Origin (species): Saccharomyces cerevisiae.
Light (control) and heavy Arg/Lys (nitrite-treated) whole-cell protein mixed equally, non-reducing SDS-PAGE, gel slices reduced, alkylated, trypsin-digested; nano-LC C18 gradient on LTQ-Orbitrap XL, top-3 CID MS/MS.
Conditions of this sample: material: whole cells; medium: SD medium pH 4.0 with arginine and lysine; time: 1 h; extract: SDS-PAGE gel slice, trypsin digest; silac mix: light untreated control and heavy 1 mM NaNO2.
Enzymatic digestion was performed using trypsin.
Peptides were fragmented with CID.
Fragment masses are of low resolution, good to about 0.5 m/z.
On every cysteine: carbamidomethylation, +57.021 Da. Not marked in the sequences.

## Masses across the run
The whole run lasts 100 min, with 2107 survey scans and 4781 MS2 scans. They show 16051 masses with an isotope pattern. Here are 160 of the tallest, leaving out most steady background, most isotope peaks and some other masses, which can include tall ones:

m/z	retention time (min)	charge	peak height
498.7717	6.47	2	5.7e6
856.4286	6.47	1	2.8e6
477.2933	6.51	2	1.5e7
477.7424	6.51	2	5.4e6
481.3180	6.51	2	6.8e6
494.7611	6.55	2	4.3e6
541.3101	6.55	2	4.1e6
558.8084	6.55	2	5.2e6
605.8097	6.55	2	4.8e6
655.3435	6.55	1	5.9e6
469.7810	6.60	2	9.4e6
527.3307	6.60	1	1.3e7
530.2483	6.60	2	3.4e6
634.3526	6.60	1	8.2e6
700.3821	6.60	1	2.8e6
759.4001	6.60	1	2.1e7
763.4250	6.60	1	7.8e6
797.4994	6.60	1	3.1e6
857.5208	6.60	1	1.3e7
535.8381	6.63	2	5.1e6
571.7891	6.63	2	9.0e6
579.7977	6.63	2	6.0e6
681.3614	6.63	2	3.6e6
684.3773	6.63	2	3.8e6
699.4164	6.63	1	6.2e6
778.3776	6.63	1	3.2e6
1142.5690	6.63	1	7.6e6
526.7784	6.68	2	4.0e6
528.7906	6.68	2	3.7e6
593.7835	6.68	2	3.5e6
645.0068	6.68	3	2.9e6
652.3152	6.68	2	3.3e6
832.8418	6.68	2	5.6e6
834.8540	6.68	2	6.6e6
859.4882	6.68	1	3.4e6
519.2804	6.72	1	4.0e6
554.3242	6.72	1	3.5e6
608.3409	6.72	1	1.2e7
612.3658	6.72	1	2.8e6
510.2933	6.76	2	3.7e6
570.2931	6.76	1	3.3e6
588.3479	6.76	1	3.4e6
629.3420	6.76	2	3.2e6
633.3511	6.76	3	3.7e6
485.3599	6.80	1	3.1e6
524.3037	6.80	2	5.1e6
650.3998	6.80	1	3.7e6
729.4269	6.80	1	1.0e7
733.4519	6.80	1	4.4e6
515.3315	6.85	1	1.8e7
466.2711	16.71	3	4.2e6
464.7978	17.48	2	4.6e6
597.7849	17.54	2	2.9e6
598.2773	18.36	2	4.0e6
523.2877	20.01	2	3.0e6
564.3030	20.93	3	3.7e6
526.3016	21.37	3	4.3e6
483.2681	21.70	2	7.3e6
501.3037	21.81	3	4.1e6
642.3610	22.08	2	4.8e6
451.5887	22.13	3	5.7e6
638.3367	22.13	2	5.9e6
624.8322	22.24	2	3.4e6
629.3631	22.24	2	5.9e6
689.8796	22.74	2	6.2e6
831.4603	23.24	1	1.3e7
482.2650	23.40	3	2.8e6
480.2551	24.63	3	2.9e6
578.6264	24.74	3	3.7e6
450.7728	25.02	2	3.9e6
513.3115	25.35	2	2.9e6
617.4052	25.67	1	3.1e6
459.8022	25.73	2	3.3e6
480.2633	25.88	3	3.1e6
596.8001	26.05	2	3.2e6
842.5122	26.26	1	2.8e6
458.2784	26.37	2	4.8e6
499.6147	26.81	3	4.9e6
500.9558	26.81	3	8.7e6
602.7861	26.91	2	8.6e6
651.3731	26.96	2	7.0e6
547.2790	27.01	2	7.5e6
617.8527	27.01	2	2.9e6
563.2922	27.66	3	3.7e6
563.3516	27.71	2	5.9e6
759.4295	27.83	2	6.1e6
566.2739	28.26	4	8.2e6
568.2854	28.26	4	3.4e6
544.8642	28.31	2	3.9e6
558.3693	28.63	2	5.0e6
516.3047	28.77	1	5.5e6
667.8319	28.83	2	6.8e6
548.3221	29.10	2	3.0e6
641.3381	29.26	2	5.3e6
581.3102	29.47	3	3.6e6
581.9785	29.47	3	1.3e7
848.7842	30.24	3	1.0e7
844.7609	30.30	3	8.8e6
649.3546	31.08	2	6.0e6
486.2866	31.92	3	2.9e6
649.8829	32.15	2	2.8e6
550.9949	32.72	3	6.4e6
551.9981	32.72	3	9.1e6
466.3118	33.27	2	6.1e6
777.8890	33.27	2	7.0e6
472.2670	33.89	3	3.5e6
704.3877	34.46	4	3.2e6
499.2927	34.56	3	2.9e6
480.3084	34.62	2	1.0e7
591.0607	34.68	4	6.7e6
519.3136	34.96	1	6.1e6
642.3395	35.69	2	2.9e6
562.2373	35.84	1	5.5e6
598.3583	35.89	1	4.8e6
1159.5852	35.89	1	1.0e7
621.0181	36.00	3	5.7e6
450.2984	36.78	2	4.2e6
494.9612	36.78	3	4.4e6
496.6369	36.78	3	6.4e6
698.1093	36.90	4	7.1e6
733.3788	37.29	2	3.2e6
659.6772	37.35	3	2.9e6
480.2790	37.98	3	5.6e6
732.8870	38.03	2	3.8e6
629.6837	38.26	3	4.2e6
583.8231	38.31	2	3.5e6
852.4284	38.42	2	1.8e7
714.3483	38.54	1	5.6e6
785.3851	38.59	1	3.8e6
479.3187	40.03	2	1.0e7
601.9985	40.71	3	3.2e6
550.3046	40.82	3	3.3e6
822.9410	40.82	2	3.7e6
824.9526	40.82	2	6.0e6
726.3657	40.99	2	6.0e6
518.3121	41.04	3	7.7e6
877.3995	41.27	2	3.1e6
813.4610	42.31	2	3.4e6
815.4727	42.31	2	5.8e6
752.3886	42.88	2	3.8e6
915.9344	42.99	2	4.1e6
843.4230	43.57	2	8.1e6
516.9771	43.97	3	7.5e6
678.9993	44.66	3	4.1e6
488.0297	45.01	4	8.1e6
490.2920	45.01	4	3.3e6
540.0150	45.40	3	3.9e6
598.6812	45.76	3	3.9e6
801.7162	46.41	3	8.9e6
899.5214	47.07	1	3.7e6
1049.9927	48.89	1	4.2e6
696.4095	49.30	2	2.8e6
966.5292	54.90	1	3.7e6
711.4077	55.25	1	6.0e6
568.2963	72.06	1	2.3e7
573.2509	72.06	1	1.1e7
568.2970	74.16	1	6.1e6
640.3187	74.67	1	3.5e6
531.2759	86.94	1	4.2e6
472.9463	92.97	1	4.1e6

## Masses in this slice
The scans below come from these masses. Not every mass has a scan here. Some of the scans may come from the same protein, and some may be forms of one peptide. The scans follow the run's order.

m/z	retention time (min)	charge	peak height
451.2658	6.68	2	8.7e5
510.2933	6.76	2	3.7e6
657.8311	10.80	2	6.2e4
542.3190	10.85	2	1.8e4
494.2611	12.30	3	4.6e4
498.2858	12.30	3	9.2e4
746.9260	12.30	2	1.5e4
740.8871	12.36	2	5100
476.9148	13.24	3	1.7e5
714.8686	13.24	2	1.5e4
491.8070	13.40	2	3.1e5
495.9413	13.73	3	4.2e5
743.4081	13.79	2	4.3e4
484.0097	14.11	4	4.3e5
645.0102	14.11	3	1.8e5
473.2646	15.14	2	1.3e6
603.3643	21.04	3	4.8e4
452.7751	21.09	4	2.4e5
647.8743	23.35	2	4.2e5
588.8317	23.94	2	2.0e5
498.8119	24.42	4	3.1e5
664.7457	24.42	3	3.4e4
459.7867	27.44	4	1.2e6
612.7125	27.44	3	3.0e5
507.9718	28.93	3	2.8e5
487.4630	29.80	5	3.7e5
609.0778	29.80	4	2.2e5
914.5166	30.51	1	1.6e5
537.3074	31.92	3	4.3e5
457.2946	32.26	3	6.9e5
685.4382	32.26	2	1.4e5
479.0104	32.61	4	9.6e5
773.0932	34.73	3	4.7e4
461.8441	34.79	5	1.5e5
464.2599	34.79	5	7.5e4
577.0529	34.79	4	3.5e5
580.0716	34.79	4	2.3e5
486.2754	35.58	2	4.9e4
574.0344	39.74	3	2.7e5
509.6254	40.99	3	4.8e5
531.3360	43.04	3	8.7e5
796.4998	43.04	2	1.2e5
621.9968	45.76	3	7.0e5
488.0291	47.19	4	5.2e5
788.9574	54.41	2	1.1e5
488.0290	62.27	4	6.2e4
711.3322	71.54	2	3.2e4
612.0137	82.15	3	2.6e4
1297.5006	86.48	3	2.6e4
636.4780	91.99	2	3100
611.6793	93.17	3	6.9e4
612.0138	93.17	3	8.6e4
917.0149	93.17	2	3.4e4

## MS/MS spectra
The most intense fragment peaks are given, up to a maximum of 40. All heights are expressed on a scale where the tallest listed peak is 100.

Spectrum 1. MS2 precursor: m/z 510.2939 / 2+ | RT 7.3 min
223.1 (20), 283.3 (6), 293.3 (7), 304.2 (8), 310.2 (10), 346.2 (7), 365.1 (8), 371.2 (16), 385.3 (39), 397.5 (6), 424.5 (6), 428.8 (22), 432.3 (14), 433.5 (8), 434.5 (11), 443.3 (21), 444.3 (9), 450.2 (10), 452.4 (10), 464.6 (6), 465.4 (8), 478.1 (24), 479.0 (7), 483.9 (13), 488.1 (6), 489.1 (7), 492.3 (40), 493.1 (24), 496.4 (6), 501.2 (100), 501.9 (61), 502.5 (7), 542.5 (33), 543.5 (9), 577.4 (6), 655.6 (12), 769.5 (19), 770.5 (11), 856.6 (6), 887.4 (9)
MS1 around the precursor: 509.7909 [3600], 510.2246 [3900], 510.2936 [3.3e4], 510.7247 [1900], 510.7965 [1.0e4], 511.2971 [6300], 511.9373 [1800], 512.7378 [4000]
What it could be:
#1 YSNLVCK[+4.0251]K[+4.0251] 0.99
Source protein: Small ribosomal subunit protein uS13A (RPS18A, P0CX55)
Fragment ions: 223.1 [a2], 283.3 [y2], 365.1 [b3], 385.3 [y6^2+], 428.8 [y7^2+], 443.3 [y3], 450.2 [a4], 478.1 [b4], 479.0 [b4 M+1], 501.2 [parent-H2O^2+], 542.5 [y4], 543.5 [y4 M+1], 577.4 [b5], 655.6 [y5], 769.5 [y6], 770.5 [y6 M+1], 856.6 [y7]

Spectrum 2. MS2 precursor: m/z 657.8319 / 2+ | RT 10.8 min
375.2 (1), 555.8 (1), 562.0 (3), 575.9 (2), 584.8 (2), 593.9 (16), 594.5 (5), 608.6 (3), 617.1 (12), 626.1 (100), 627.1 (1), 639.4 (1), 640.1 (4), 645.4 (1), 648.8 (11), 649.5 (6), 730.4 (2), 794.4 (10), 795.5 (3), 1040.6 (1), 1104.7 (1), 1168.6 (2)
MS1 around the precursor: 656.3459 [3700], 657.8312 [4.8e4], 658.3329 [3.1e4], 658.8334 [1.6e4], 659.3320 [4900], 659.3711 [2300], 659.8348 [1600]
What it could be:
#1 GM[+15.9949]TSKPAGFM[+15.9949]KK 0.90
Source protein: Small ribosomal subunit protein uS19 (RPS15, Q01855)
Fragment ions: 375.2 [b4-H2O], 584.8 [b11^2+], 626.1 [y5], 627.1 [y5 M+1], 648.8 [parent-H2O^2+], 794.4 [y7], 795.5 [y7 M+1], 1168.6 [b11]

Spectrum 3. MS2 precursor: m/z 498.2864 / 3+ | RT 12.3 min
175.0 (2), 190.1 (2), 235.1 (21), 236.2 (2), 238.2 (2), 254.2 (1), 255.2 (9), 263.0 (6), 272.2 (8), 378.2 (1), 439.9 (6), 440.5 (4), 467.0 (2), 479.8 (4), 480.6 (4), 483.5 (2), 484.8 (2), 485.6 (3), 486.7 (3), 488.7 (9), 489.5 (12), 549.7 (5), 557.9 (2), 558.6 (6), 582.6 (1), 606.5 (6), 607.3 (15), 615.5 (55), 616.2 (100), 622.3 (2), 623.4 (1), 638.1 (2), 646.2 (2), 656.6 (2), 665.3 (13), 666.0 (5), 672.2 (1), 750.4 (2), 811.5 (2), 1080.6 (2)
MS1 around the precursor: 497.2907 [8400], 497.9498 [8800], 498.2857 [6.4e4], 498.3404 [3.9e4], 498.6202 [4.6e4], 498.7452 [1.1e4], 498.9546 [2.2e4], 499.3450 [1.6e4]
What it could be:
#1 YVDEQSK[+4.0251]NELK[+4.0251]K[+4.0251] 0.99
Source protein: Small ribosomal subunit protein uS9A (RPS16A, P0CX51)
Fragment ions: 235.1 [a2], 263.0 [b2], 558.6 [y9^2+], 616.2 [y10^2+], 665.3 [y11^2+]

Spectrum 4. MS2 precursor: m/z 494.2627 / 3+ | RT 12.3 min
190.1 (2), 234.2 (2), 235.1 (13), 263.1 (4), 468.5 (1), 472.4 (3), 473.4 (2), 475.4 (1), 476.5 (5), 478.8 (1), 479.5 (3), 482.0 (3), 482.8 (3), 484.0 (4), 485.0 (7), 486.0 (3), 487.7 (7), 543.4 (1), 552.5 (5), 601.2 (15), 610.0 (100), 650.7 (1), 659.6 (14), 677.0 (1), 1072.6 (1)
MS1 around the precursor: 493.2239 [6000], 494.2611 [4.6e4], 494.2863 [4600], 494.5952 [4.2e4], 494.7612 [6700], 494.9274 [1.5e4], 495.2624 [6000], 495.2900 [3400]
Compared with scan 3, this peptide measures about 12.07 Da lighter. The peaks in common include scan 3's b2. Shifted by that mass, divided by the ion's charge: scan 3's y9^2+ to 552.5, y10^2+ to 610.0, y11^2+ to 659.6.
What it could be:
#1 YVDEQSKNELKK 0.90
Source protein: Small ribosomal subunit protein uS9A (RPS16A, P0CX51)
Fragment ions: 235.1 [a2], 263.1 [b2], 482.8 [b8^2+], 487.7 [y8^2+], 552.5 [y9^2+], 601.2 [y10-H2O^2+ or y10-NH3^2+], 610.0 [y10^2+], 659.6 [y11^2+]

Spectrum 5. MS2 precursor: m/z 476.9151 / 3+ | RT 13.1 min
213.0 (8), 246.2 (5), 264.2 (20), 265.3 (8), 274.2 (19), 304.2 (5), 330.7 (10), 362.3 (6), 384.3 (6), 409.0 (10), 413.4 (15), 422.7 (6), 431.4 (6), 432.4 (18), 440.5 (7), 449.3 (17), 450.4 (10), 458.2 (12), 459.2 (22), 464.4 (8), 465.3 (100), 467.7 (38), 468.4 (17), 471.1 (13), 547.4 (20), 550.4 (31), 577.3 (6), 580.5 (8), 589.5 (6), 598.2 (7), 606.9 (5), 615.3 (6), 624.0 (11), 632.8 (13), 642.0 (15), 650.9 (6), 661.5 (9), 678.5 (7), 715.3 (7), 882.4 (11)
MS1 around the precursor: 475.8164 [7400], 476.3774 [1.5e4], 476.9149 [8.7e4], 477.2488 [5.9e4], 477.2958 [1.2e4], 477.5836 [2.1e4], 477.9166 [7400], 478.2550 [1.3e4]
What it could be:
#1 RFKN[+0.9840]GFQTGSASK 0.98
Source protein: Large ribosomal subunit protein eL37A (RPL37A, P49166)
Fragment ions: 274.2 [b4^2+], 304.2 [b2], 330.7 [y7-H2O^2+], 413.4 [y8^2+], 432.4 [b3], 440.5 [b7^2+], 449.3 [y5], 471.1 [parent-H2O^3+], 547.4 [b4], 550.4 [y6], 589.5 [b11-H2O^2+], 632.8 [b12-H2O^2+], 642.0 [b12^2+], 678.5 [y7], 882.4 [y9]

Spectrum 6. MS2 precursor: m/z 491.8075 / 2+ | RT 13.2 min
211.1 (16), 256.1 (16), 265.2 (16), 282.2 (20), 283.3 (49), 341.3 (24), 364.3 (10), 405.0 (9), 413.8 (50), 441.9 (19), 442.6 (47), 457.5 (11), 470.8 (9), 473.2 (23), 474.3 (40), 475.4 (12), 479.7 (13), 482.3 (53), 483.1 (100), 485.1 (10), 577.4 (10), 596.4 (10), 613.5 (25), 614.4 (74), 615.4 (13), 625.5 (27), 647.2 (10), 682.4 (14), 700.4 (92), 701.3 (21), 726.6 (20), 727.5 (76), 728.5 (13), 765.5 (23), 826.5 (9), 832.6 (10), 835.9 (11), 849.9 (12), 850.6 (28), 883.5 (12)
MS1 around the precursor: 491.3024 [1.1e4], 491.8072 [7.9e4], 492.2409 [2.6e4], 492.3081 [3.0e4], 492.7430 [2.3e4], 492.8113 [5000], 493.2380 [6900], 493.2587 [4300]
What it could be:
#1 VGVLSEDK[+4.0251]K[+4.0251] 0.99
Source protein: Small ribosomal subunit protein uS4A (RPS9A, O13516) (or a close relative)
Fragment ions: 256.1 [b3], 265.2 [y2-H2O], 283.3 [y2], 341.3 [a4], 364.3 [y6^2+], 413.8 [y7^2+], 442.6 [y8^2+], 483.1 [parent-H2O^2+], 596.4 [y5-H2O], 614.4 [y5], 615.4 [y5 M+1], 682.4 [b7-H2O], 700.4 [b7], 701.3 [b7 M+1], 727.5 [y6], 728.5 [y6 M+1], 826.5 [y7], 832.6 [b8], 883.5 [y8]

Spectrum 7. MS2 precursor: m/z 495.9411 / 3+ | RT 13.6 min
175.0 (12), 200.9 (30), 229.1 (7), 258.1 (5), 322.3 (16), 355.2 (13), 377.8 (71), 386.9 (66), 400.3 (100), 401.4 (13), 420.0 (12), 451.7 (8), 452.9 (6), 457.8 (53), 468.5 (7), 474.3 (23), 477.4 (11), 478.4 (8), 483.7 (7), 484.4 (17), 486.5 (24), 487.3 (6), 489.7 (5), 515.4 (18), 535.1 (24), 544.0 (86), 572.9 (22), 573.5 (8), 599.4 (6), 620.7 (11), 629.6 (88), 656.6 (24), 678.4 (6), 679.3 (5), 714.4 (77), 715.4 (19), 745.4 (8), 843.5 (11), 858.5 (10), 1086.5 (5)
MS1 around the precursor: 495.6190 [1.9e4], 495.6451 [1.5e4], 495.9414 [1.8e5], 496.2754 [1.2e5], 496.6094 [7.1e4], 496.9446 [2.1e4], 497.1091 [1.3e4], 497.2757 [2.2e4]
What it could be:
#1 DLLTRDEKDPKR 0.99
Source protein: Small ribosomal subunit protein uS4A (RPS9A, O13516) (or a close relative)
Fragment ions: 175.0 [y1], 200.9 [y3^2+], 229.1 [b2], 322.3 [y5^2+], 377.8 [y6-H2O^2+], 386.9 [y6^2+], 400.3 [y3], 401.4 [y3 M+1], 420.0 [y10^3+], 457.8 [y11^3+], 477.4 [b8-H2O^2+], 486.5 [b8^2+], 515.4 [y4], 535.1 [b9-H2O^2+], 544.0 [b9^2+], 572.9 [y9^2+], 599.4 [b5], 629.6 [y10^2+], 656.6 [b11^2+], 714.4 [b6], 715.4 [b6 M+1], 843.5 [b7], 1086.5 [b9]

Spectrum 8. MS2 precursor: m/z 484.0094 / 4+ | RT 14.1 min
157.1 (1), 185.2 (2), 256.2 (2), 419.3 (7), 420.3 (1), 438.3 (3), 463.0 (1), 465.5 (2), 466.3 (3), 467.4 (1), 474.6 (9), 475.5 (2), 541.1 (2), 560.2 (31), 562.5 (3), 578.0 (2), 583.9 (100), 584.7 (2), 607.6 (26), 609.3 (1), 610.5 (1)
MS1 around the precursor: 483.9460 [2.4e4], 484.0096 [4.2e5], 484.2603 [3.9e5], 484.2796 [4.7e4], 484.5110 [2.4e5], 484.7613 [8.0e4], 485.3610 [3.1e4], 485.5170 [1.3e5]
What it could be:
#1 LAAPENEKPAPVRTHM[+15.9949]R 0.90
Source protein: Small ribosomal subunit protein uS19 (RPS15, Q01855)
Fragment ions: 256.2 [b3], 560.2 [y4], 583.9 [y15^3+], 607.6 [y16^3+]

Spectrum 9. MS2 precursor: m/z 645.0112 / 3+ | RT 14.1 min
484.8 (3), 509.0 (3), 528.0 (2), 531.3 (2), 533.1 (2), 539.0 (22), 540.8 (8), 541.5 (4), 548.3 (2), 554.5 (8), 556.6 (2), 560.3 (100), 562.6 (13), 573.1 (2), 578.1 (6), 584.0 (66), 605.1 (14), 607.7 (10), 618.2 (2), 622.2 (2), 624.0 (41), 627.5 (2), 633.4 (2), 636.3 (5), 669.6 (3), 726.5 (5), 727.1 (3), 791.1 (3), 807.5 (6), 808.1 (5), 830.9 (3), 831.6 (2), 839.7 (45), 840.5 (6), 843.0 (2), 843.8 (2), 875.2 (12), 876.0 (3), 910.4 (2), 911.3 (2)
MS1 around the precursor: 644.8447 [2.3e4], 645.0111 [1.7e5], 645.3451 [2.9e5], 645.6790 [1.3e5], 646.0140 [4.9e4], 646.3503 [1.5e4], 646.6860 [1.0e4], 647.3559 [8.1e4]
The same neutral mass as scan 8, in a different charge state and at about the same time. Recurring here: that scan's y4, y15^3+ and y16^3+.
What it could be:
#1 LAAPENEKPAPVRTHM[+15.9949]R 0.95
Source protein: Small ribosomal subunit protein uS19 (RPS15, Q01855)
Fragment ions: 540.8 [y9^2+], 560.3 [y4], 584.0 [y15^3+], 605.1 [y10^2+], 607.7 [y16^3+], 669.6 [y11^2+], 726.5 [y12^2+], 791.1 [y13^2+], 839.7 [y14^2+], 875.2 [y15^2+]

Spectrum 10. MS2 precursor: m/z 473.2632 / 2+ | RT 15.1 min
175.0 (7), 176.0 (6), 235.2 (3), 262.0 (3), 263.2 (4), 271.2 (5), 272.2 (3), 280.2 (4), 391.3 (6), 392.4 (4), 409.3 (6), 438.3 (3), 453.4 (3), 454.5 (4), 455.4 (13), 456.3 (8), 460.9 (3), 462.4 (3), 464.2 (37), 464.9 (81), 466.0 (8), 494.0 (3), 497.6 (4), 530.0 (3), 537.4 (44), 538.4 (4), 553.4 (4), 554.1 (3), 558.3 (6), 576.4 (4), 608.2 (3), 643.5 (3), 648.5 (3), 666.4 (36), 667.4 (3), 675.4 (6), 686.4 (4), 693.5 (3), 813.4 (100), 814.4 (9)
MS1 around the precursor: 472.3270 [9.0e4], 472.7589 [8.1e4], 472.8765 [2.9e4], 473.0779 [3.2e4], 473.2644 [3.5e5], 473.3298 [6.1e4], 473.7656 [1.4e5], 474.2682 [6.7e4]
What it could be: none found

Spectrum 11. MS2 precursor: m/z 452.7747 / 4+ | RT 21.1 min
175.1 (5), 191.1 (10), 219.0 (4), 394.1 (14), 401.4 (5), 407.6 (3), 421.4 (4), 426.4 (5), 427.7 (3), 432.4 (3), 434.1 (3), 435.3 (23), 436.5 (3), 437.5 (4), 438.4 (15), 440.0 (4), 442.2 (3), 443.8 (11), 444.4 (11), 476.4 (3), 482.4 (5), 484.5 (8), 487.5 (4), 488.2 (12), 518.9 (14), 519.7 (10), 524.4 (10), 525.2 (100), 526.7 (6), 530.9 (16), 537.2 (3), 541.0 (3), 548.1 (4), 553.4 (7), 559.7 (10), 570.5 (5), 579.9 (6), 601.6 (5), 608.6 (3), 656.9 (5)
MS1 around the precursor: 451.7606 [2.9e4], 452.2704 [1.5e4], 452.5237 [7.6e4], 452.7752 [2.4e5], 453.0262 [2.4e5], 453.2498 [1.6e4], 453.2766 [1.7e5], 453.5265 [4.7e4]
What it could be:
#1 AFQK[+4.0251]QPHIFNNPK[+4.0251]VK[+4.0251] 0.99
Source protein: Small ribosomal subunit protein uS17A (RPS11A, P0CX47)
Fragment ions: 191.1 [a2], 219.0 [b2], 421.4 [b7^2+], 484.5 [y8^2+], 488.2 [y12^3+], 530.9 [y13^3+], 601.6 [y10^2+]

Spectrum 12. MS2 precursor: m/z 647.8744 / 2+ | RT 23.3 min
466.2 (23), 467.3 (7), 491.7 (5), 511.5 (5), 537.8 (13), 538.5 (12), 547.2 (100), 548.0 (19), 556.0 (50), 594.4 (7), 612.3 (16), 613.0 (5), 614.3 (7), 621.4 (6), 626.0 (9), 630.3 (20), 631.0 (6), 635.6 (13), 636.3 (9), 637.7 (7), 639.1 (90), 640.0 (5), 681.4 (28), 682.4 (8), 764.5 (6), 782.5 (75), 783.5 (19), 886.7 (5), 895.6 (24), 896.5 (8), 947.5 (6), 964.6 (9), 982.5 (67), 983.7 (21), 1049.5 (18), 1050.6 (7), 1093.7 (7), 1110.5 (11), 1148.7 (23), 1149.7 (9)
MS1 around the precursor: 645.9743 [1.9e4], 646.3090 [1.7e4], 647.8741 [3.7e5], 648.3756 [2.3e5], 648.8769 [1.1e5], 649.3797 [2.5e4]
What it could be:
#1 ALQSLTSKGYVK 0.99
Source protein: Small ribosomal subunit protein eS10A (RPS10A, Q08745) (or a close relative)
Fragment ions: 466.2 [y4], 467.3 [y4 M+1], 491.7 [y9^2+], 556.0 [y10^2+], 594.4 [y5], 612.3 [y11^2+], 614.3 [b6], 639.1 [parent-H2O^2+], 681.4 [y6], 682.4 [y6 M+1], 764.5 [y7-H2O], 782.5 [y7], 783.5 [y7 M+1], 895.6 [y8], 896.5 [y8 M+1], 964.6 [y9-H2O], 982.5 [y9], 983.7 [y9 M+1], 1049.5 [b10], 1050.6 [b10 M+1], 1093.7 [y10-NH3], 1110.5 [y10], 1148.7 [b11], 1149.7 [b11 M+1]

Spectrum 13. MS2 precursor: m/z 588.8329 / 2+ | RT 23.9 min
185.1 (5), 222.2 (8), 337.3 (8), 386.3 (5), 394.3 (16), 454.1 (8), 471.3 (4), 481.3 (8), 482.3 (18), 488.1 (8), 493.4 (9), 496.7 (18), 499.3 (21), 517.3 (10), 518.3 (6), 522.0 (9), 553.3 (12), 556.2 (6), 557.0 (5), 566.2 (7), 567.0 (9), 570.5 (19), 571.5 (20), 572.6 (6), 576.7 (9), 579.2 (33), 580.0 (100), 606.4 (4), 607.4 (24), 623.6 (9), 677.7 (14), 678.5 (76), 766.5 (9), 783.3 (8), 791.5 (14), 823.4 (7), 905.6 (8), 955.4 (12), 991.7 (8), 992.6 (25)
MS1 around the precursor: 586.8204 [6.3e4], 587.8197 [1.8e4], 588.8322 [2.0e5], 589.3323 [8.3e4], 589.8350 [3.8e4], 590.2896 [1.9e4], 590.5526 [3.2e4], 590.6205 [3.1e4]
What it could be:
#1 LASNLANVGDAK[+4.0251] 0.99
Source protein: Homocysteine/cysteine synthase (MET17, P06106)
Fragment ions: 185.1 [b2], 222.2 [y2], 337.3 [y3], 386.3 [b4], 394.3 [y4], 471.3 [a5], 481.3 [b5-H2O], 482.3 [b5-NH3], 493.4 [y5], 499.3 [b5], 553.3 [b6-NH3], 570.5 [b6], 580.0 [parent-H2O^2+], 607.4 [y6], 678.5 [y7], 766.5 [b8-NH3], 783.3 [b8], 791.5 [y8], 823.4 [b9-NH3], 905.6 [y9], 955.4 [b10], 992.6 [y10]

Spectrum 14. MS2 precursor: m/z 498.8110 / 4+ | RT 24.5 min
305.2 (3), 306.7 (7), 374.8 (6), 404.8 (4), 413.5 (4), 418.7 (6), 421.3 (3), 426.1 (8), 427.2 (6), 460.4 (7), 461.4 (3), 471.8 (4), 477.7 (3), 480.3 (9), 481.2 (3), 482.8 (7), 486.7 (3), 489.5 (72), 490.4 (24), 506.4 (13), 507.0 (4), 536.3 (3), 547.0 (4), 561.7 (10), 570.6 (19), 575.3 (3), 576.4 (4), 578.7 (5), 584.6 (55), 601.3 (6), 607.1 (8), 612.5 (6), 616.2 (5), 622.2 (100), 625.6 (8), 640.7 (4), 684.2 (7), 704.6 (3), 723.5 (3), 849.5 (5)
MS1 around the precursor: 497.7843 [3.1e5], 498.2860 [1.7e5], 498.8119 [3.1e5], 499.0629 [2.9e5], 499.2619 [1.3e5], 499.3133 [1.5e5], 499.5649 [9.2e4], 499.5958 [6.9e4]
What it could be:
#1 KILRDNIQGITKPAIRR 0.99
Source protein: Histone H4 (HHF1, P02309)
Fragment ions: 506.4 [y9^2+], 561.7 [y10-H2O^2+ or y10-NH3^2+], 570.6 [y10^2+], 576.4 [b10^2+], 584.6 [y15^3+], 607.1 [b16^3+], 612.5 [y5], 622.2 [y16^3+]

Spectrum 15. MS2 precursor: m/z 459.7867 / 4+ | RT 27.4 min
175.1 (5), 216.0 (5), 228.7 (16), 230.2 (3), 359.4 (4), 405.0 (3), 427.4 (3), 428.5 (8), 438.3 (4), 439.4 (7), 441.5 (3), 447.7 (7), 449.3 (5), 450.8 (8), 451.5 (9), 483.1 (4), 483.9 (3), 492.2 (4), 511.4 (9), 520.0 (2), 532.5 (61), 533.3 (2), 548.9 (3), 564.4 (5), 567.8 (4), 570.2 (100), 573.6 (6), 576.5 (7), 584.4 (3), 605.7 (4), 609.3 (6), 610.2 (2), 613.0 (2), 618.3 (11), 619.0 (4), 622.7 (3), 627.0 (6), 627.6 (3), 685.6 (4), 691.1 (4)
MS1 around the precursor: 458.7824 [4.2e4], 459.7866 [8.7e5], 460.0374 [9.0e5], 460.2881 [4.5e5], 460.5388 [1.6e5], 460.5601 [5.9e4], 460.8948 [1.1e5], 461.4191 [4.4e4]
Against scan 14, this peptide measures about 156.10 Da lighter. Recurring here: that scan's b10^2+. Shifted by that mass, divided by the ion's charge: scan 14's y9^2+ to 428.5 (y8^2+ here), y15^3+ to 532.5 (y14^3+ here), y16^3+ to 570.2 (y15^3+ here).
What it could be:
#1 KILRDNIQGITKPAIR 0.99
Source protein: Histone H4 (HHF1, P02309)
Fragment ions: 175.1 [y1], 228.7 [y4^2+], 359.4 [y3], 428.5 [y8^2+], 511.4 [b4], 520.0 [b9^2+], 532.5 [y14^3+], 570.2 [y15^3+], 576.5 [b10^2+], 584.4 [y5], 618.3 [b11-H2O^2+ or b11-NH3^2+], 627.0 [b11^2+], 685.6 [y6], 691.1 [b12^2+]

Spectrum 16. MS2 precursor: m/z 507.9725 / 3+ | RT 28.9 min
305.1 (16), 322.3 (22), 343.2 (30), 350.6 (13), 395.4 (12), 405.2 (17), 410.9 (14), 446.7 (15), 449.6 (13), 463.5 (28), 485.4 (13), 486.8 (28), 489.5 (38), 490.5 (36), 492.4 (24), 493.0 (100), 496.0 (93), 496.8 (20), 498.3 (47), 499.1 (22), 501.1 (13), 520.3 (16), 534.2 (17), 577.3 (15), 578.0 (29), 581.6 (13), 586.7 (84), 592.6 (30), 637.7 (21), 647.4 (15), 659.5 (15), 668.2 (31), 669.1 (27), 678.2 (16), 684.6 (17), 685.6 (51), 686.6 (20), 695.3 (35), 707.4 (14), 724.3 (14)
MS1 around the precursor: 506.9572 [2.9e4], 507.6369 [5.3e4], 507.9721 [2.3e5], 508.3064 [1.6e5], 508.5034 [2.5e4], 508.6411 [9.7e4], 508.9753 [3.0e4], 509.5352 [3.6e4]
What it could be:
#1 WYK[+4.0251]NAGLGFK[+4.0251]TPK[+4.0251] 0.99
Source protein: Small ribosomal subunit protein uS17A (RPS11A, P0CX47)
Fragment ions: 343.2 [y6^2+], 586.7 [y11^2+], 668.2 [y12^2+], 685.6 [y6], 724.3 [b6]

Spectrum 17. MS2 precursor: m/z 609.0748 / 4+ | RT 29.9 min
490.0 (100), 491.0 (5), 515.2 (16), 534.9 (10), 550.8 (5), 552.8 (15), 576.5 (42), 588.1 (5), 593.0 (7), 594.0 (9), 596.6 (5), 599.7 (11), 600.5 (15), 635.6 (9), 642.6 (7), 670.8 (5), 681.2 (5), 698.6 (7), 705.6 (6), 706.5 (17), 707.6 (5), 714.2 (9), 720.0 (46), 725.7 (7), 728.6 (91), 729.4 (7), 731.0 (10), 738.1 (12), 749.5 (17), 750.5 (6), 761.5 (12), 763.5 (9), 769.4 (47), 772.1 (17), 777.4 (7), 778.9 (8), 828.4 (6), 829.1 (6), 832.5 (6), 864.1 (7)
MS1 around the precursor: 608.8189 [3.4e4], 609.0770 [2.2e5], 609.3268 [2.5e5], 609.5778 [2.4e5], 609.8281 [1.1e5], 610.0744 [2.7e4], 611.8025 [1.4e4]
What it could be:
#1 KDFNQAKHEEIDTKNLYVIK 0.98
Source protein: Small ribosomal subunit protein eS10A (RPS10A, Q08745) (or a close relative)
Fragment ions: 490.0 [y8^2+], 534.9 [y13^3+], 600.5 [b15^3+], 635.6 [y5], 670.8 [b11^2+], 728.6 [b12^2+], 731.0 [y18^3+], 749.5 [y6], 750.5 [y6 M+1], 769.4 [y19^3+], 778.9 [b13^2+], 832.5 [b7]

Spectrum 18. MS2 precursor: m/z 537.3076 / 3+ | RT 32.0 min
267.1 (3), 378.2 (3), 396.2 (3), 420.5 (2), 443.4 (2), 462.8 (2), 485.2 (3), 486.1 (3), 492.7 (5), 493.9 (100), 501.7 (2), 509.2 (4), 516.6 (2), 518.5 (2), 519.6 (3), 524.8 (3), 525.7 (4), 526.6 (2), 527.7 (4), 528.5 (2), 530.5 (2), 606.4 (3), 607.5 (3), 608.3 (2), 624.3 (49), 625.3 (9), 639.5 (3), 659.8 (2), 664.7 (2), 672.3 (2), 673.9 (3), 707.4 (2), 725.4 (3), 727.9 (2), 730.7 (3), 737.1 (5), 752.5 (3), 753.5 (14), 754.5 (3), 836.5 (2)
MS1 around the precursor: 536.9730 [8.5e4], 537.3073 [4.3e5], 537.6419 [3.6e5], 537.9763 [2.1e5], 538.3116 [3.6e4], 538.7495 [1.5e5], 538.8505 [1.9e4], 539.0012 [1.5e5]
What it could be:
#1 HEEIDTK[+4.0251]NLYVIK[+4.0251] 0.99
Source protein: Small ribosomal subunit protein eS10A (RPS10A, Q08745) (or a close relative)
Fragment ions: 267.1 [b2], 378.2 [b3-H2O], 396.2 [b3], 493.9 [y8^2+], 624.3 [b5 or b10^2+], 639.5 [y5], 673.9 [b11^2+], 707.4 [b6-H2O], 725.4 [b6], 730.7 [b12^2+], 737.1 [y12^2+], 753.5 [y6], 754.5 [y6 M+1]

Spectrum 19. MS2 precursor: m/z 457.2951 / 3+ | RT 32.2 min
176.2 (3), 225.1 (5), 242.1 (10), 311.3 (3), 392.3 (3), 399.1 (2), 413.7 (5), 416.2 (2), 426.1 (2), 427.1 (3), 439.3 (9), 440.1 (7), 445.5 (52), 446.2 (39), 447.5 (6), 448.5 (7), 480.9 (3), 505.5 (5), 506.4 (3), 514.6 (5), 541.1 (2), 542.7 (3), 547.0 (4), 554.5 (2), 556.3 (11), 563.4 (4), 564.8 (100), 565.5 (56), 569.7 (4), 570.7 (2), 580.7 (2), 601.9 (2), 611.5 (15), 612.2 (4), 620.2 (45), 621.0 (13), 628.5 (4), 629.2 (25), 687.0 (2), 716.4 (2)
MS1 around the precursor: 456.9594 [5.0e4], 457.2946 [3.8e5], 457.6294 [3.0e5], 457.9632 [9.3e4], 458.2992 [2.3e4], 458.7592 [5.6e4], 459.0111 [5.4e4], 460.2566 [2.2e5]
What it could be:
#1 LQTQVYK[+4.0251]LGLAK[+4.0251] 0.99
Source protein: Small ribosomal subunit protein uS4A (RPS9A, O13516) (or a close relative)
Fragment ions: 225.1 [b2-NH3], 242.1 [b2], 392.3 [y4], 514.6 [y9^2+], 556.3 [y10-NH3^2+ or y10-H2O^2+], 564.8 [y10^2+], 629.2 [y11^2+]

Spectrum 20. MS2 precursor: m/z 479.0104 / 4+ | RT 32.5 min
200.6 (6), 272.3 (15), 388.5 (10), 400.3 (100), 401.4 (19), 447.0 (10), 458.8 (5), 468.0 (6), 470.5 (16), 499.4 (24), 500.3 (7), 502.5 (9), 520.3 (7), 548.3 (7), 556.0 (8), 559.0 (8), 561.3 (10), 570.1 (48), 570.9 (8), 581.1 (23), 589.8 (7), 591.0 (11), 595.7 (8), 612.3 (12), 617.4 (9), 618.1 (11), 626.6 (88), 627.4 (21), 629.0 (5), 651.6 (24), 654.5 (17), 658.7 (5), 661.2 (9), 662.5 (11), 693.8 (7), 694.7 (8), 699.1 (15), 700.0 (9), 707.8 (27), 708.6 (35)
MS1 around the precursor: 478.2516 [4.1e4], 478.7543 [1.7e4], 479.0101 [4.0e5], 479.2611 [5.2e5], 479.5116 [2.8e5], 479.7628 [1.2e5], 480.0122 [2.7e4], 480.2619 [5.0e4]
What it could be:
#1 FGMK[+4.0251]HHDGSHYLSK[+4.0251]VR[+6.0201] 0.80
Source protein: Low-affinity glucose transporter HXT1 (HXT1, P32465), if the peptide is right
Fragment ions: 388.5 [y6^2+], 499.4 [y4], 570.1 [b10^2+], 612.3 [y5], 651.6 [b11^2+], 707.8 [b12^2+]

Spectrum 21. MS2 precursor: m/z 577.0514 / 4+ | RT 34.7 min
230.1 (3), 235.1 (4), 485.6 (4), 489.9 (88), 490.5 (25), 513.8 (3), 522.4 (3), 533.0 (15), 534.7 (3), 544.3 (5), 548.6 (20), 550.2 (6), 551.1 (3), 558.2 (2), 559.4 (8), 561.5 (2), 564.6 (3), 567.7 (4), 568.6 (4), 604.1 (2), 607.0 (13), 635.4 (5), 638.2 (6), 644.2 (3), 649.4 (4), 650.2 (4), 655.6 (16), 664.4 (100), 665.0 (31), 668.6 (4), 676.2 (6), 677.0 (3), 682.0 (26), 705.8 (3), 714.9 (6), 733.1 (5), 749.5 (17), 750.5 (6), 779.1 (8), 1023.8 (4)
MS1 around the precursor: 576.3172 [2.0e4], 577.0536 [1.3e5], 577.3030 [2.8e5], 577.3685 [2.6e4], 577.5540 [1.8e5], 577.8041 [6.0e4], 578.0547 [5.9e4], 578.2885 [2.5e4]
Relative to scan 17, the neutral mass is about 128.09 Da lighter. Shared peaks include that scan's y5, y6 and y8^2+. Shifted by that mass, divided by the ion's charge: that scan's b11^2+ to 607.0 (b10^2+ here), b12^2+ to 664.4 (b11^2+ here), b13^2+ to 714.9 (b12^2+ here).
What it could be:
#1 DFNQAKHEEIDTKNLYVIK 0.99
Source protein: Small ribosomal subunit protein eS10A (RPS10A, Q08745) (or a close relative)
Fragment ions: 235.1 [a2], 489.9 [y8^2+], 522.4 [y4], 550.2 [b9^2+], 558.2 [b5-H2O], 604.1 [y10^2+], 607.0 [b10^2+], 635.4 [y5], 655.6 [b11-H2O^2+], 664.4 [b11^2+], 668.6 [y11^2+], 682.0 [y17^3+], 714.9 [b12^2+], 733.1 [y12^2+], 749.5 [y6], 750.5 [y6 M+1], 779.1 [b13^2+], 1023.8 [b17^2+]

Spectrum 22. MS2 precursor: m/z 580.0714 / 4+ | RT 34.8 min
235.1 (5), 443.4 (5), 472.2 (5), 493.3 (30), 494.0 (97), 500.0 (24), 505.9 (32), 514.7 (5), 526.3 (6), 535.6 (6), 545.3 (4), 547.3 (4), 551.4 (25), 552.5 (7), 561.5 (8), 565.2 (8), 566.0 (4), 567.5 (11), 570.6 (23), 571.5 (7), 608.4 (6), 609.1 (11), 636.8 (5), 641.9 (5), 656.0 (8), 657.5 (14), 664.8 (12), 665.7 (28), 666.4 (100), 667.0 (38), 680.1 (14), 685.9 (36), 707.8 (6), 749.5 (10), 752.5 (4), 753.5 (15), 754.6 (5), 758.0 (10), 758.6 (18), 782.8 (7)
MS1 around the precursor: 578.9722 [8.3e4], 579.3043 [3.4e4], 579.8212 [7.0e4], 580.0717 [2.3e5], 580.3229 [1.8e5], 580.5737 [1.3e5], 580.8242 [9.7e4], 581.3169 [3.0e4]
What it could be:
#1 DFNQAK[+4.0251]HEEIDTK[+4.0251]NLYVIK[+4.0251] 0.90
Source protein: Small ribosomal subunit protein eS10A (RPS10A, Q08745) (or a close relative)
Fragment ions: 235.1 [a2], 443.4 [y7^2+], 494.0 [y8^2+], 526.3 [y4], 551.4 [y9^2+], 609.1 [b10^2+], 657.5 [b11-H2O^2+], 666.4 [b11^2+], 685.9 [y17^3+ or b17^3+], 753.5 [y6], 754.6 [y6 M+1]

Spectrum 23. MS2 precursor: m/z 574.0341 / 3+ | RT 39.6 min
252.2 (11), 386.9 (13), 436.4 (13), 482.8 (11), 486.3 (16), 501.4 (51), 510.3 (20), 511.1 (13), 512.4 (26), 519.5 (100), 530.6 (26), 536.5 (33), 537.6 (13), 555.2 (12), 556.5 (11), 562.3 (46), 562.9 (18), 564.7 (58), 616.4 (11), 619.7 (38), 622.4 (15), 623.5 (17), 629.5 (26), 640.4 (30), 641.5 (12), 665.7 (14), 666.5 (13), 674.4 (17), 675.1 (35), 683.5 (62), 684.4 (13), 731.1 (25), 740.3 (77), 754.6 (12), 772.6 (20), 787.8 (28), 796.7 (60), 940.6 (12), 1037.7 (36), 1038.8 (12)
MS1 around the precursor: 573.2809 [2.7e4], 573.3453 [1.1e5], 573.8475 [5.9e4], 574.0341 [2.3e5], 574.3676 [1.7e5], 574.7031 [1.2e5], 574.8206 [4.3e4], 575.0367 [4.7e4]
What it could be:
#1 KLIQSLPPTLKVNRL 0.99
Source protein: Large ribosomal subunit protein eL38 (RPL38, P49167)
Fragment ions: 501.4 [y4], 519.5 [y9^2+], 530.6 [b14^3+], 619.7 [y11^2+], 629.5 [y5], 683.5 [b6 or y12^2+], 731.1 [y13-H2O^2+], 740.3 [y13^2+], 787.8 [y14-H2O^2+], 796.7 [y14^2+], 940.6 [y8], 1037.7 [y9], 1038.8 [y9 M+1]

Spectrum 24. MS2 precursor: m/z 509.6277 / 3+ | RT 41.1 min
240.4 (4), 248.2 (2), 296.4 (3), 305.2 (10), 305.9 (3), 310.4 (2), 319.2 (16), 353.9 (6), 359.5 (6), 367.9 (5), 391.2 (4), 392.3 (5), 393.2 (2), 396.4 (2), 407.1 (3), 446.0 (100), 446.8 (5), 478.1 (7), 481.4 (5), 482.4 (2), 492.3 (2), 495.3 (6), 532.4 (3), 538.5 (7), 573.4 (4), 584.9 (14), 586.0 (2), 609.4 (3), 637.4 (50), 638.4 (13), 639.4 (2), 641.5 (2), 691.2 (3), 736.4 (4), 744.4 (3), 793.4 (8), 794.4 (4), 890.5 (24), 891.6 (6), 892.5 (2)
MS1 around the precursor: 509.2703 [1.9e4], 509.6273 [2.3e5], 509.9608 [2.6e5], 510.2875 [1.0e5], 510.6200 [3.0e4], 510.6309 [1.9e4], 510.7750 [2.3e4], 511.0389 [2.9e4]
What it could be: no reliable match

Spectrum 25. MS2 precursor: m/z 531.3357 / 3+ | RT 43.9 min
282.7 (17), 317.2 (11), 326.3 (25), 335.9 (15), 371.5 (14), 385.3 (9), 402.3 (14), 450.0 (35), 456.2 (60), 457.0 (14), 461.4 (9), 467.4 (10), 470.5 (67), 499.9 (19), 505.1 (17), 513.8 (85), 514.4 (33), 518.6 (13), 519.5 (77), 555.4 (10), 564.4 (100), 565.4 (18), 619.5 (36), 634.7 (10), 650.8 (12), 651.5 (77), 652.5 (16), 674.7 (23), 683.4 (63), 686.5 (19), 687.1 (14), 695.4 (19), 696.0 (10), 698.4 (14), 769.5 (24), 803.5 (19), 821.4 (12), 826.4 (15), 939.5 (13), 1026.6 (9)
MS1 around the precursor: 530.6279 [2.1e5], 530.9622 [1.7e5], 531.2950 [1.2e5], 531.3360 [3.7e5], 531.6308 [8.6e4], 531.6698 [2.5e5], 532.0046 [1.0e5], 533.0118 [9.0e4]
What it could be:
#1 LIQSLPPTLKVNRL 0.90
Source protein: Large ribosomal subunit protein eL38 (RPL38, P49167)
Fragment ions: 385.3 [y3-NH3], 402.3 [y3], 456.2 [y12^3+], 470.5 [y8^2+], 519.5 [y9^2+], 555.4 [b5], 619.5 [y11^2+], 683.4 [y12^2+]

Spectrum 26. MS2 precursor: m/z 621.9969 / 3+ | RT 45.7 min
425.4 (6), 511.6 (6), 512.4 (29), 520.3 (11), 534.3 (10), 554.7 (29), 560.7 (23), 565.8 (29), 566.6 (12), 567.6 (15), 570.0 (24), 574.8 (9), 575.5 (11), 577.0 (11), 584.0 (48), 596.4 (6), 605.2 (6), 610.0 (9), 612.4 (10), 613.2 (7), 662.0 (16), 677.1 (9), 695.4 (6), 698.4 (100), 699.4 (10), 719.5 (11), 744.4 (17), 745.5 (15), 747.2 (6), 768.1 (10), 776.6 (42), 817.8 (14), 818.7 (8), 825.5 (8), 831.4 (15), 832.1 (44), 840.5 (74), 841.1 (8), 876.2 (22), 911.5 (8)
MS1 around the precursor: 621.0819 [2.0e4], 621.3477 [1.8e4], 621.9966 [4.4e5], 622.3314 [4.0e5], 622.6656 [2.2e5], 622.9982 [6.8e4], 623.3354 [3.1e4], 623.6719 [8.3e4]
What it could be:
#1 LAQNDGLLKNVWSYSR 0.99
Source protein: Small ribosomal subunit protein eS21A (RPS21A, P0C0V8) (or a close relative)
Fragment ions: 425.4 [y3], 512.4 [y4], 520.3 [y8^2+], 534.3 [b10^2+], 560.7 [y14^3+], 574.8 [b11-H2O^2+], 577.0 [y9^2+], 584.0 [b11^2+], 662.0 [y11^2+], 677.1 [b12^2+], 695.4 [b7-NH3], 698.4 [y5], 699.4 [y5 M+1], 719.5 [y12^2+], 776.6 [y13^2+], 825.5 [b8], 840.5 [y14^2+], 876.2 [y15^2+], 911.5 [y7]

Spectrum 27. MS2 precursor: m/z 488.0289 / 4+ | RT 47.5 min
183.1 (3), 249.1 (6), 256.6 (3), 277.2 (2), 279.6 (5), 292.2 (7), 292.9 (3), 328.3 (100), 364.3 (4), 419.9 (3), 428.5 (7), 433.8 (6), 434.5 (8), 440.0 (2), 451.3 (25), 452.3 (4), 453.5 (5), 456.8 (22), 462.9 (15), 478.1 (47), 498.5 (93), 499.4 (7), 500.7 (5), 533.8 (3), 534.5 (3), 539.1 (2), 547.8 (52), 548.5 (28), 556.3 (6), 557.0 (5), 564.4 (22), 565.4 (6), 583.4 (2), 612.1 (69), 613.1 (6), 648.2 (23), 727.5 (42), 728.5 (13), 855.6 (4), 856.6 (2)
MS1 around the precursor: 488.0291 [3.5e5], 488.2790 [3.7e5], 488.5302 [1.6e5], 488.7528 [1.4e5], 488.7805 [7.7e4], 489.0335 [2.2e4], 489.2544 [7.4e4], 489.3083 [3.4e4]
What it could be: no confident match

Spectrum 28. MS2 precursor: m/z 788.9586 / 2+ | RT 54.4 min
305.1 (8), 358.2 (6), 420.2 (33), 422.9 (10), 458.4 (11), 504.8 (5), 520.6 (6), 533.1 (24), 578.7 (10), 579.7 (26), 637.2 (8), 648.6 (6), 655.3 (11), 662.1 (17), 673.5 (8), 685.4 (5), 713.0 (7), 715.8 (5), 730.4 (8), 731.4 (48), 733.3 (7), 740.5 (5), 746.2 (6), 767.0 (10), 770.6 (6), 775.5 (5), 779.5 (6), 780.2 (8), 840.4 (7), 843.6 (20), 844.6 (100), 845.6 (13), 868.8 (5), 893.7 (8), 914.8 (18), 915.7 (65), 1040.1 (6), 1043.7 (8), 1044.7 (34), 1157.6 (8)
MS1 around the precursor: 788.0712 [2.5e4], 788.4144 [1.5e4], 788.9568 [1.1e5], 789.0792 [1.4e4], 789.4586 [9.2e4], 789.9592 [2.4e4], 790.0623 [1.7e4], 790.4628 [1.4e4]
What it could be: no reliable match

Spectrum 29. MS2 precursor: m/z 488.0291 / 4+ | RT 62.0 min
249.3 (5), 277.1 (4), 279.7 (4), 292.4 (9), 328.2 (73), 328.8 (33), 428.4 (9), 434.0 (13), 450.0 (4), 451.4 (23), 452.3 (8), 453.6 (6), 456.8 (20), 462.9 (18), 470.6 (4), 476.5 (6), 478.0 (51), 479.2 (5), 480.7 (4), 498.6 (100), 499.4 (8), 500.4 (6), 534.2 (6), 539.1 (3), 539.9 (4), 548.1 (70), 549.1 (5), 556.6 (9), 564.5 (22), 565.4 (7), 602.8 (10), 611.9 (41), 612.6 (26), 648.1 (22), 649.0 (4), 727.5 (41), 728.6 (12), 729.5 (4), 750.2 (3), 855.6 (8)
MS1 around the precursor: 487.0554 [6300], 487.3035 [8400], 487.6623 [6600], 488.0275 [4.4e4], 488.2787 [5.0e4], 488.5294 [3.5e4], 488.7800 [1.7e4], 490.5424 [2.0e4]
What it could be: none found

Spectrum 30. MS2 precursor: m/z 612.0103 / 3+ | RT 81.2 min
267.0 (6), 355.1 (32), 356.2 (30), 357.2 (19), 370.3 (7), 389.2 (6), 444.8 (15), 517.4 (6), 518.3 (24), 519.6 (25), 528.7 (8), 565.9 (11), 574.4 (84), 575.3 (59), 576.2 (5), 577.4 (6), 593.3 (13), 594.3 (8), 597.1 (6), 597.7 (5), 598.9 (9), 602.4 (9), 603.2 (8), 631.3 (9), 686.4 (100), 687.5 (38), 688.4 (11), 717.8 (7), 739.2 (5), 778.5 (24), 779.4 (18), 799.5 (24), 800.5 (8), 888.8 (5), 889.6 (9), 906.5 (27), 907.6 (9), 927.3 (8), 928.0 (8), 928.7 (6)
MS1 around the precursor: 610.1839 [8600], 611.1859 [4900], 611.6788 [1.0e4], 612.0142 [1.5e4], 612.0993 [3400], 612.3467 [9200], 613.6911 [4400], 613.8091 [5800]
What it could be:
#1 AREITDIKQFLELTR via the M+1 peak 0.40
#2 AREITDIKQ[+0.9840]FLELTR 0.35
Source protein: Large ribosomal subunit protein eL38 (RPL38, P49167), if the peptide is right
Fragment ions, assuming the first: 389.2 [y3], 444.8 [y7-H2O^2+], 518.3 [y4], 574.4 [y9^2+], 631.3 [y5], 686.4 [b6], 687.5 [b6 M+1], 739.2 [y12^2+], 778.5 [y6], 799.5 [b7], 800.5 [b7 M+1], 889.6 [y7-NH3], 906.5 [y7], 907.6 [y7 M+1]

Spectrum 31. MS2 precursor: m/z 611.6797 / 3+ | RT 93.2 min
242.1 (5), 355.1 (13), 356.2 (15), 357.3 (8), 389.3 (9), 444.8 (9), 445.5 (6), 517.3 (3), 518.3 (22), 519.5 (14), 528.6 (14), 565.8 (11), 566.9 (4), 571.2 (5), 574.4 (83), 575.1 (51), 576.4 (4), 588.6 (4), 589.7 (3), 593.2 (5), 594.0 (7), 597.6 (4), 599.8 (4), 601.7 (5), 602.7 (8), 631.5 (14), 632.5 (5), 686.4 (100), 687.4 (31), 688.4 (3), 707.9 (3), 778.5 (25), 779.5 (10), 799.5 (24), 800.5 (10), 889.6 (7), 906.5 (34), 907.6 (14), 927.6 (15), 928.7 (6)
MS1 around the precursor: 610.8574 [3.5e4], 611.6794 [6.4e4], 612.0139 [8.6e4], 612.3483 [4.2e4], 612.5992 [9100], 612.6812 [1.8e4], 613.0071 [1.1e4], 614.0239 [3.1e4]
What it could be:
#1 AREITDIKQFLELTR 0.99
Source protein: Large ribosomal subunit protein eL38 (RPL38, P49167)
Fragment ions: 389.3 [y3], 444.8 [y7-H2O^2+], 518.3 [y4], 528.6 [b9^2+], 574.4 [y9^2+], 631.5 [y5], 632.5 [y5 M+1], 686.4 [b6], 687.4 [b6 M+1], 778.5 [y6], 799.5 [b7], 800.5 [b7 M+1], 889.6 [y7-NH3], 906.5 [y7], 907.6 [y7 M+1], 927.6 [b8], 928.7 [b8 M+1]

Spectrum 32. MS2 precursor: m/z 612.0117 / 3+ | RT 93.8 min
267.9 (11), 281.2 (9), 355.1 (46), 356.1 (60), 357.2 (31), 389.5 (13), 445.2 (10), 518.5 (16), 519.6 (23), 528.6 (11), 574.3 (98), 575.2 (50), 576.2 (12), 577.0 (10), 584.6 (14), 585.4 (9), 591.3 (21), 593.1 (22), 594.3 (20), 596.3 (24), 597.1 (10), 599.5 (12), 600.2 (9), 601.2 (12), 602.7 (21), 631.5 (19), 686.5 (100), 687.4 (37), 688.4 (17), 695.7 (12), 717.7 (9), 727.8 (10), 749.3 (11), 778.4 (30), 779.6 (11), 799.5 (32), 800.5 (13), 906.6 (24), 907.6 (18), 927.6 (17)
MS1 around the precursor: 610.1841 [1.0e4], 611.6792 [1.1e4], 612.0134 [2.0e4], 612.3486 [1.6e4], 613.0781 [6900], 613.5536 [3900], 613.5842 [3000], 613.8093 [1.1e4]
What it could be:
#1 AREITDIKQFLELTR via the M+1 peak 0.70
#2 AREITDIKQ[+0.9840]FLELTR 0.15
Source protein: Large ribosomal subunit protein eL38 (RPL38, P49167)
Fragment ions, assuming the first: 389.5 [y3], 528.6 [b9^2+], 574.3 [y9^2+], 593.1 [b10-H2O^2+], 631.5 [y5], 686.5 [b6], 687.4 [b6 M+1], 778.4 [y6], 799.5 [b7], 800.5 [b7 M+1], 906.6 [y7], 907.6 [y7 M+1], 927.6 [b8]

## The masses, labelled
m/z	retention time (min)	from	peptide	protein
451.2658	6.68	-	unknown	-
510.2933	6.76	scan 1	YSNLVCK[+4.0251]K[+4.0251]	RPS18A
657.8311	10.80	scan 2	GM[+15.9949]TSKPAGFM[+15.9949]KK	RPS15
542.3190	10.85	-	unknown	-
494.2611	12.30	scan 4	YVDEQSKNELKK	RPS16A
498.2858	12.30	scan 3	YVDEQSK[+4.0251]NELK[+4.0251]K[+4.0251]	RPS16A
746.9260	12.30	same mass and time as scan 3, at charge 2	YVDEQSK[+4.0251]NELK[+4.0251]K[+4.0251]	RPS16A
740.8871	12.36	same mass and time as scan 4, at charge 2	YVDEQSKNELKK	RPS16A
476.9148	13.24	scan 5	RFKN[+0.9840]GFQTGSASK	RPL37A
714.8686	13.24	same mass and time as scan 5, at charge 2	RFKN[+0.9840]GFQTGSASK	RPL37A
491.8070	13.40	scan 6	VGVLSEDK[+4.0251]K[+4.0251]	RPS9A (or a close relative)
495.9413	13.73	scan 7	DLLTRDEKDPKR	RPS9A (or a close relative)
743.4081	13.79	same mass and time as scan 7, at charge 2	DLLTRDEKDPKR	RPS9A (or a close relative)
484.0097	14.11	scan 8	LAAPENEKPAPVRTHM[+15.9949]R	RPS15
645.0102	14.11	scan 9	LAAPENEKPAPVRTHM[+15.9949]R	RPS15
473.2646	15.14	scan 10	unknown	-
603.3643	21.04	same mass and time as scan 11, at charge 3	AFQK[+4.0251]QPHIFNNPK[+4.0251]VK[+4.0251]	RPS11A
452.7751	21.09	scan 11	AFQK[+4.0251]QPHIFNNPK[+4.0251]VK[+4.0251]	RPS11A
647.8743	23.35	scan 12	ALQSLTSKGYVK	RPS10A (or a close relative)
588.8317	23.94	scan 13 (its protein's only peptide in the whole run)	LASNLANVGDAK[+4.0251]	MET17 (rests on one peptide)
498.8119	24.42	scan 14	KILRDNIQGITKPAIRR	HHF1
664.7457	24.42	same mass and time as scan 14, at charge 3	KILRDNIQGITKPAIRR	HHF1
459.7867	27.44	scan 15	KILRDNIQGITKPAIR	HHF1
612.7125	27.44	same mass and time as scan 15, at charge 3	KILRDNIQGITKPAIR	HHF1
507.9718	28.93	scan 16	WYK[+4.0251]NAGLGFK[+4.0251]TPK[+4.0251]	RPS11A
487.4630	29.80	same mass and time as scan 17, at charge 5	KDFNQAKHEEIDTKNLYVIK	RPS10A (or a close relative)
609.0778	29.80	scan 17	KDFNQAKHEEIDTKNLYVIK	RPS10A (or a close relative)
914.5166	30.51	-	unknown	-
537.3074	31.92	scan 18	HEEIDTK[+4.0251]NLYVIK[+4.0251]	RPS10A (or a close relative)
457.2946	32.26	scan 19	LQTQVYK[+4.0251]LGLAK[+4.0251]	RPS9A (or a close relative)
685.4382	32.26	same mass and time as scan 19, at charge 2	LQTQVYK[+4.0251]LGLAK[+4.0251]	RPS9A (or a close relative)
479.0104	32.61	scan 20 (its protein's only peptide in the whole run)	FGMK[+4.0251]HHDGSHYLSK[+4.0251]VR[+6.0201] (uncertain)	HXT1, if the peptide is right (rests on one peptide)
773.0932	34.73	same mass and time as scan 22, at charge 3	DFNQAK[+4.0251]HEEIDTK[+4.0251]NLYVIK[+4.0251]	RPS10A (or a close relative)
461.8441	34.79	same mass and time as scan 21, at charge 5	DFNQAKHEEIDTKNLYVIK	RPS10A (or a close relative)
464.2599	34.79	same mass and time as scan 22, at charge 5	DFNQAK[+4.0251]HEEIDTK[+4.0251]NLYVIK[+4.0251]	RPS10A (or a close relative)
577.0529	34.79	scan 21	DFNQAKHEEIDTKNLYVIK	RPS10A (or a close relative)
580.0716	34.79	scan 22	DFNQAK[+4.0251]HEEIDTK[+4.0251]NLYVIK[+4.0251]	RPS10A (or a close relative)
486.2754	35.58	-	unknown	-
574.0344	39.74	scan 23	KLIQSLPPTLKVNRL	RPL38
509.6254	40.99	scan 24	unknown	-
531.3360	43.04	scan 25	LIQSLPPTLKVNRL	RPL38
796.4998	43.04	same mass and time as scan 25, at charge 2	LIQSLPPTLKVNRL	RPL38
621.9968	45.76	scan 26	LAQNDGLLKNVWSYSR	RPS21A (or a close relative)
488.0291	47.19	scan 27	unknown	-
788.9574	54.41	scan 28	unknown	-
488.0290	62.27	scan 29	unknown	-
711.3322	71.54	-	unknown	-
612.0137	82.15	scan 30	AREITDIKQFLELTR via the M+1 peak (only a guess)	RPL38, if the peptide is right
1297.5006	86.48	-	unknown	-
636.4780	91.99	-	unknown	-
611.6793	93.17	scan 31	AREITDIKQFLELTR	RPL38
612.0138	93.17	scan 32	AREITDIKQFLELTR via the M+1 peak (uncertain)	RPL38
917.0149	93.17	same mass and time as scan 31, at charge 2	AREITDIKQFLELTR	RPL38

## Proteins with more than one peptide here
- Scans 2, 8 and 9: 2 peptides of Small ribosomal subunit protein uS19 (RPS15, Q01855). These scans cover residues 48-59 and 65-81 of its 142 residues.
- Scans 6, 7 and 19: 3 peptides of Small ribosomal subunit protein uS4A (RPS9A, O13516). These scans cover residues 58-69, 83-91 and 109-120 of its 197 residues. Each could also come from a close relative.
- Scans 11 and 16: 2 peptides of Small ribosomal subunit protein uS17A (RPS11A, P0CX47). These scans cover residues 12-26 and 34-46 of its 156 residues.
- Scans 12, 17, 18, 21 and 22: 4 peptides of Small ribosomal subunit protein eS10A (RPS10A, Q08745). These scans cover residues 25-56 of its 105 residues. Each could also come from a close relative.
- Scans 14 and 15: 2 peptides of Histone H4 (HHF1, P02309). These scans cover residues 21-37 of its 103 residues.
- Scans 23, 25, 31 and 32: 3 peptides of Large ribosomal subunit protein eL38 (RPL38, P49167). These scans cover residues 2-16 and 64-78 of its 78 residues. Scan 30 may belong here too.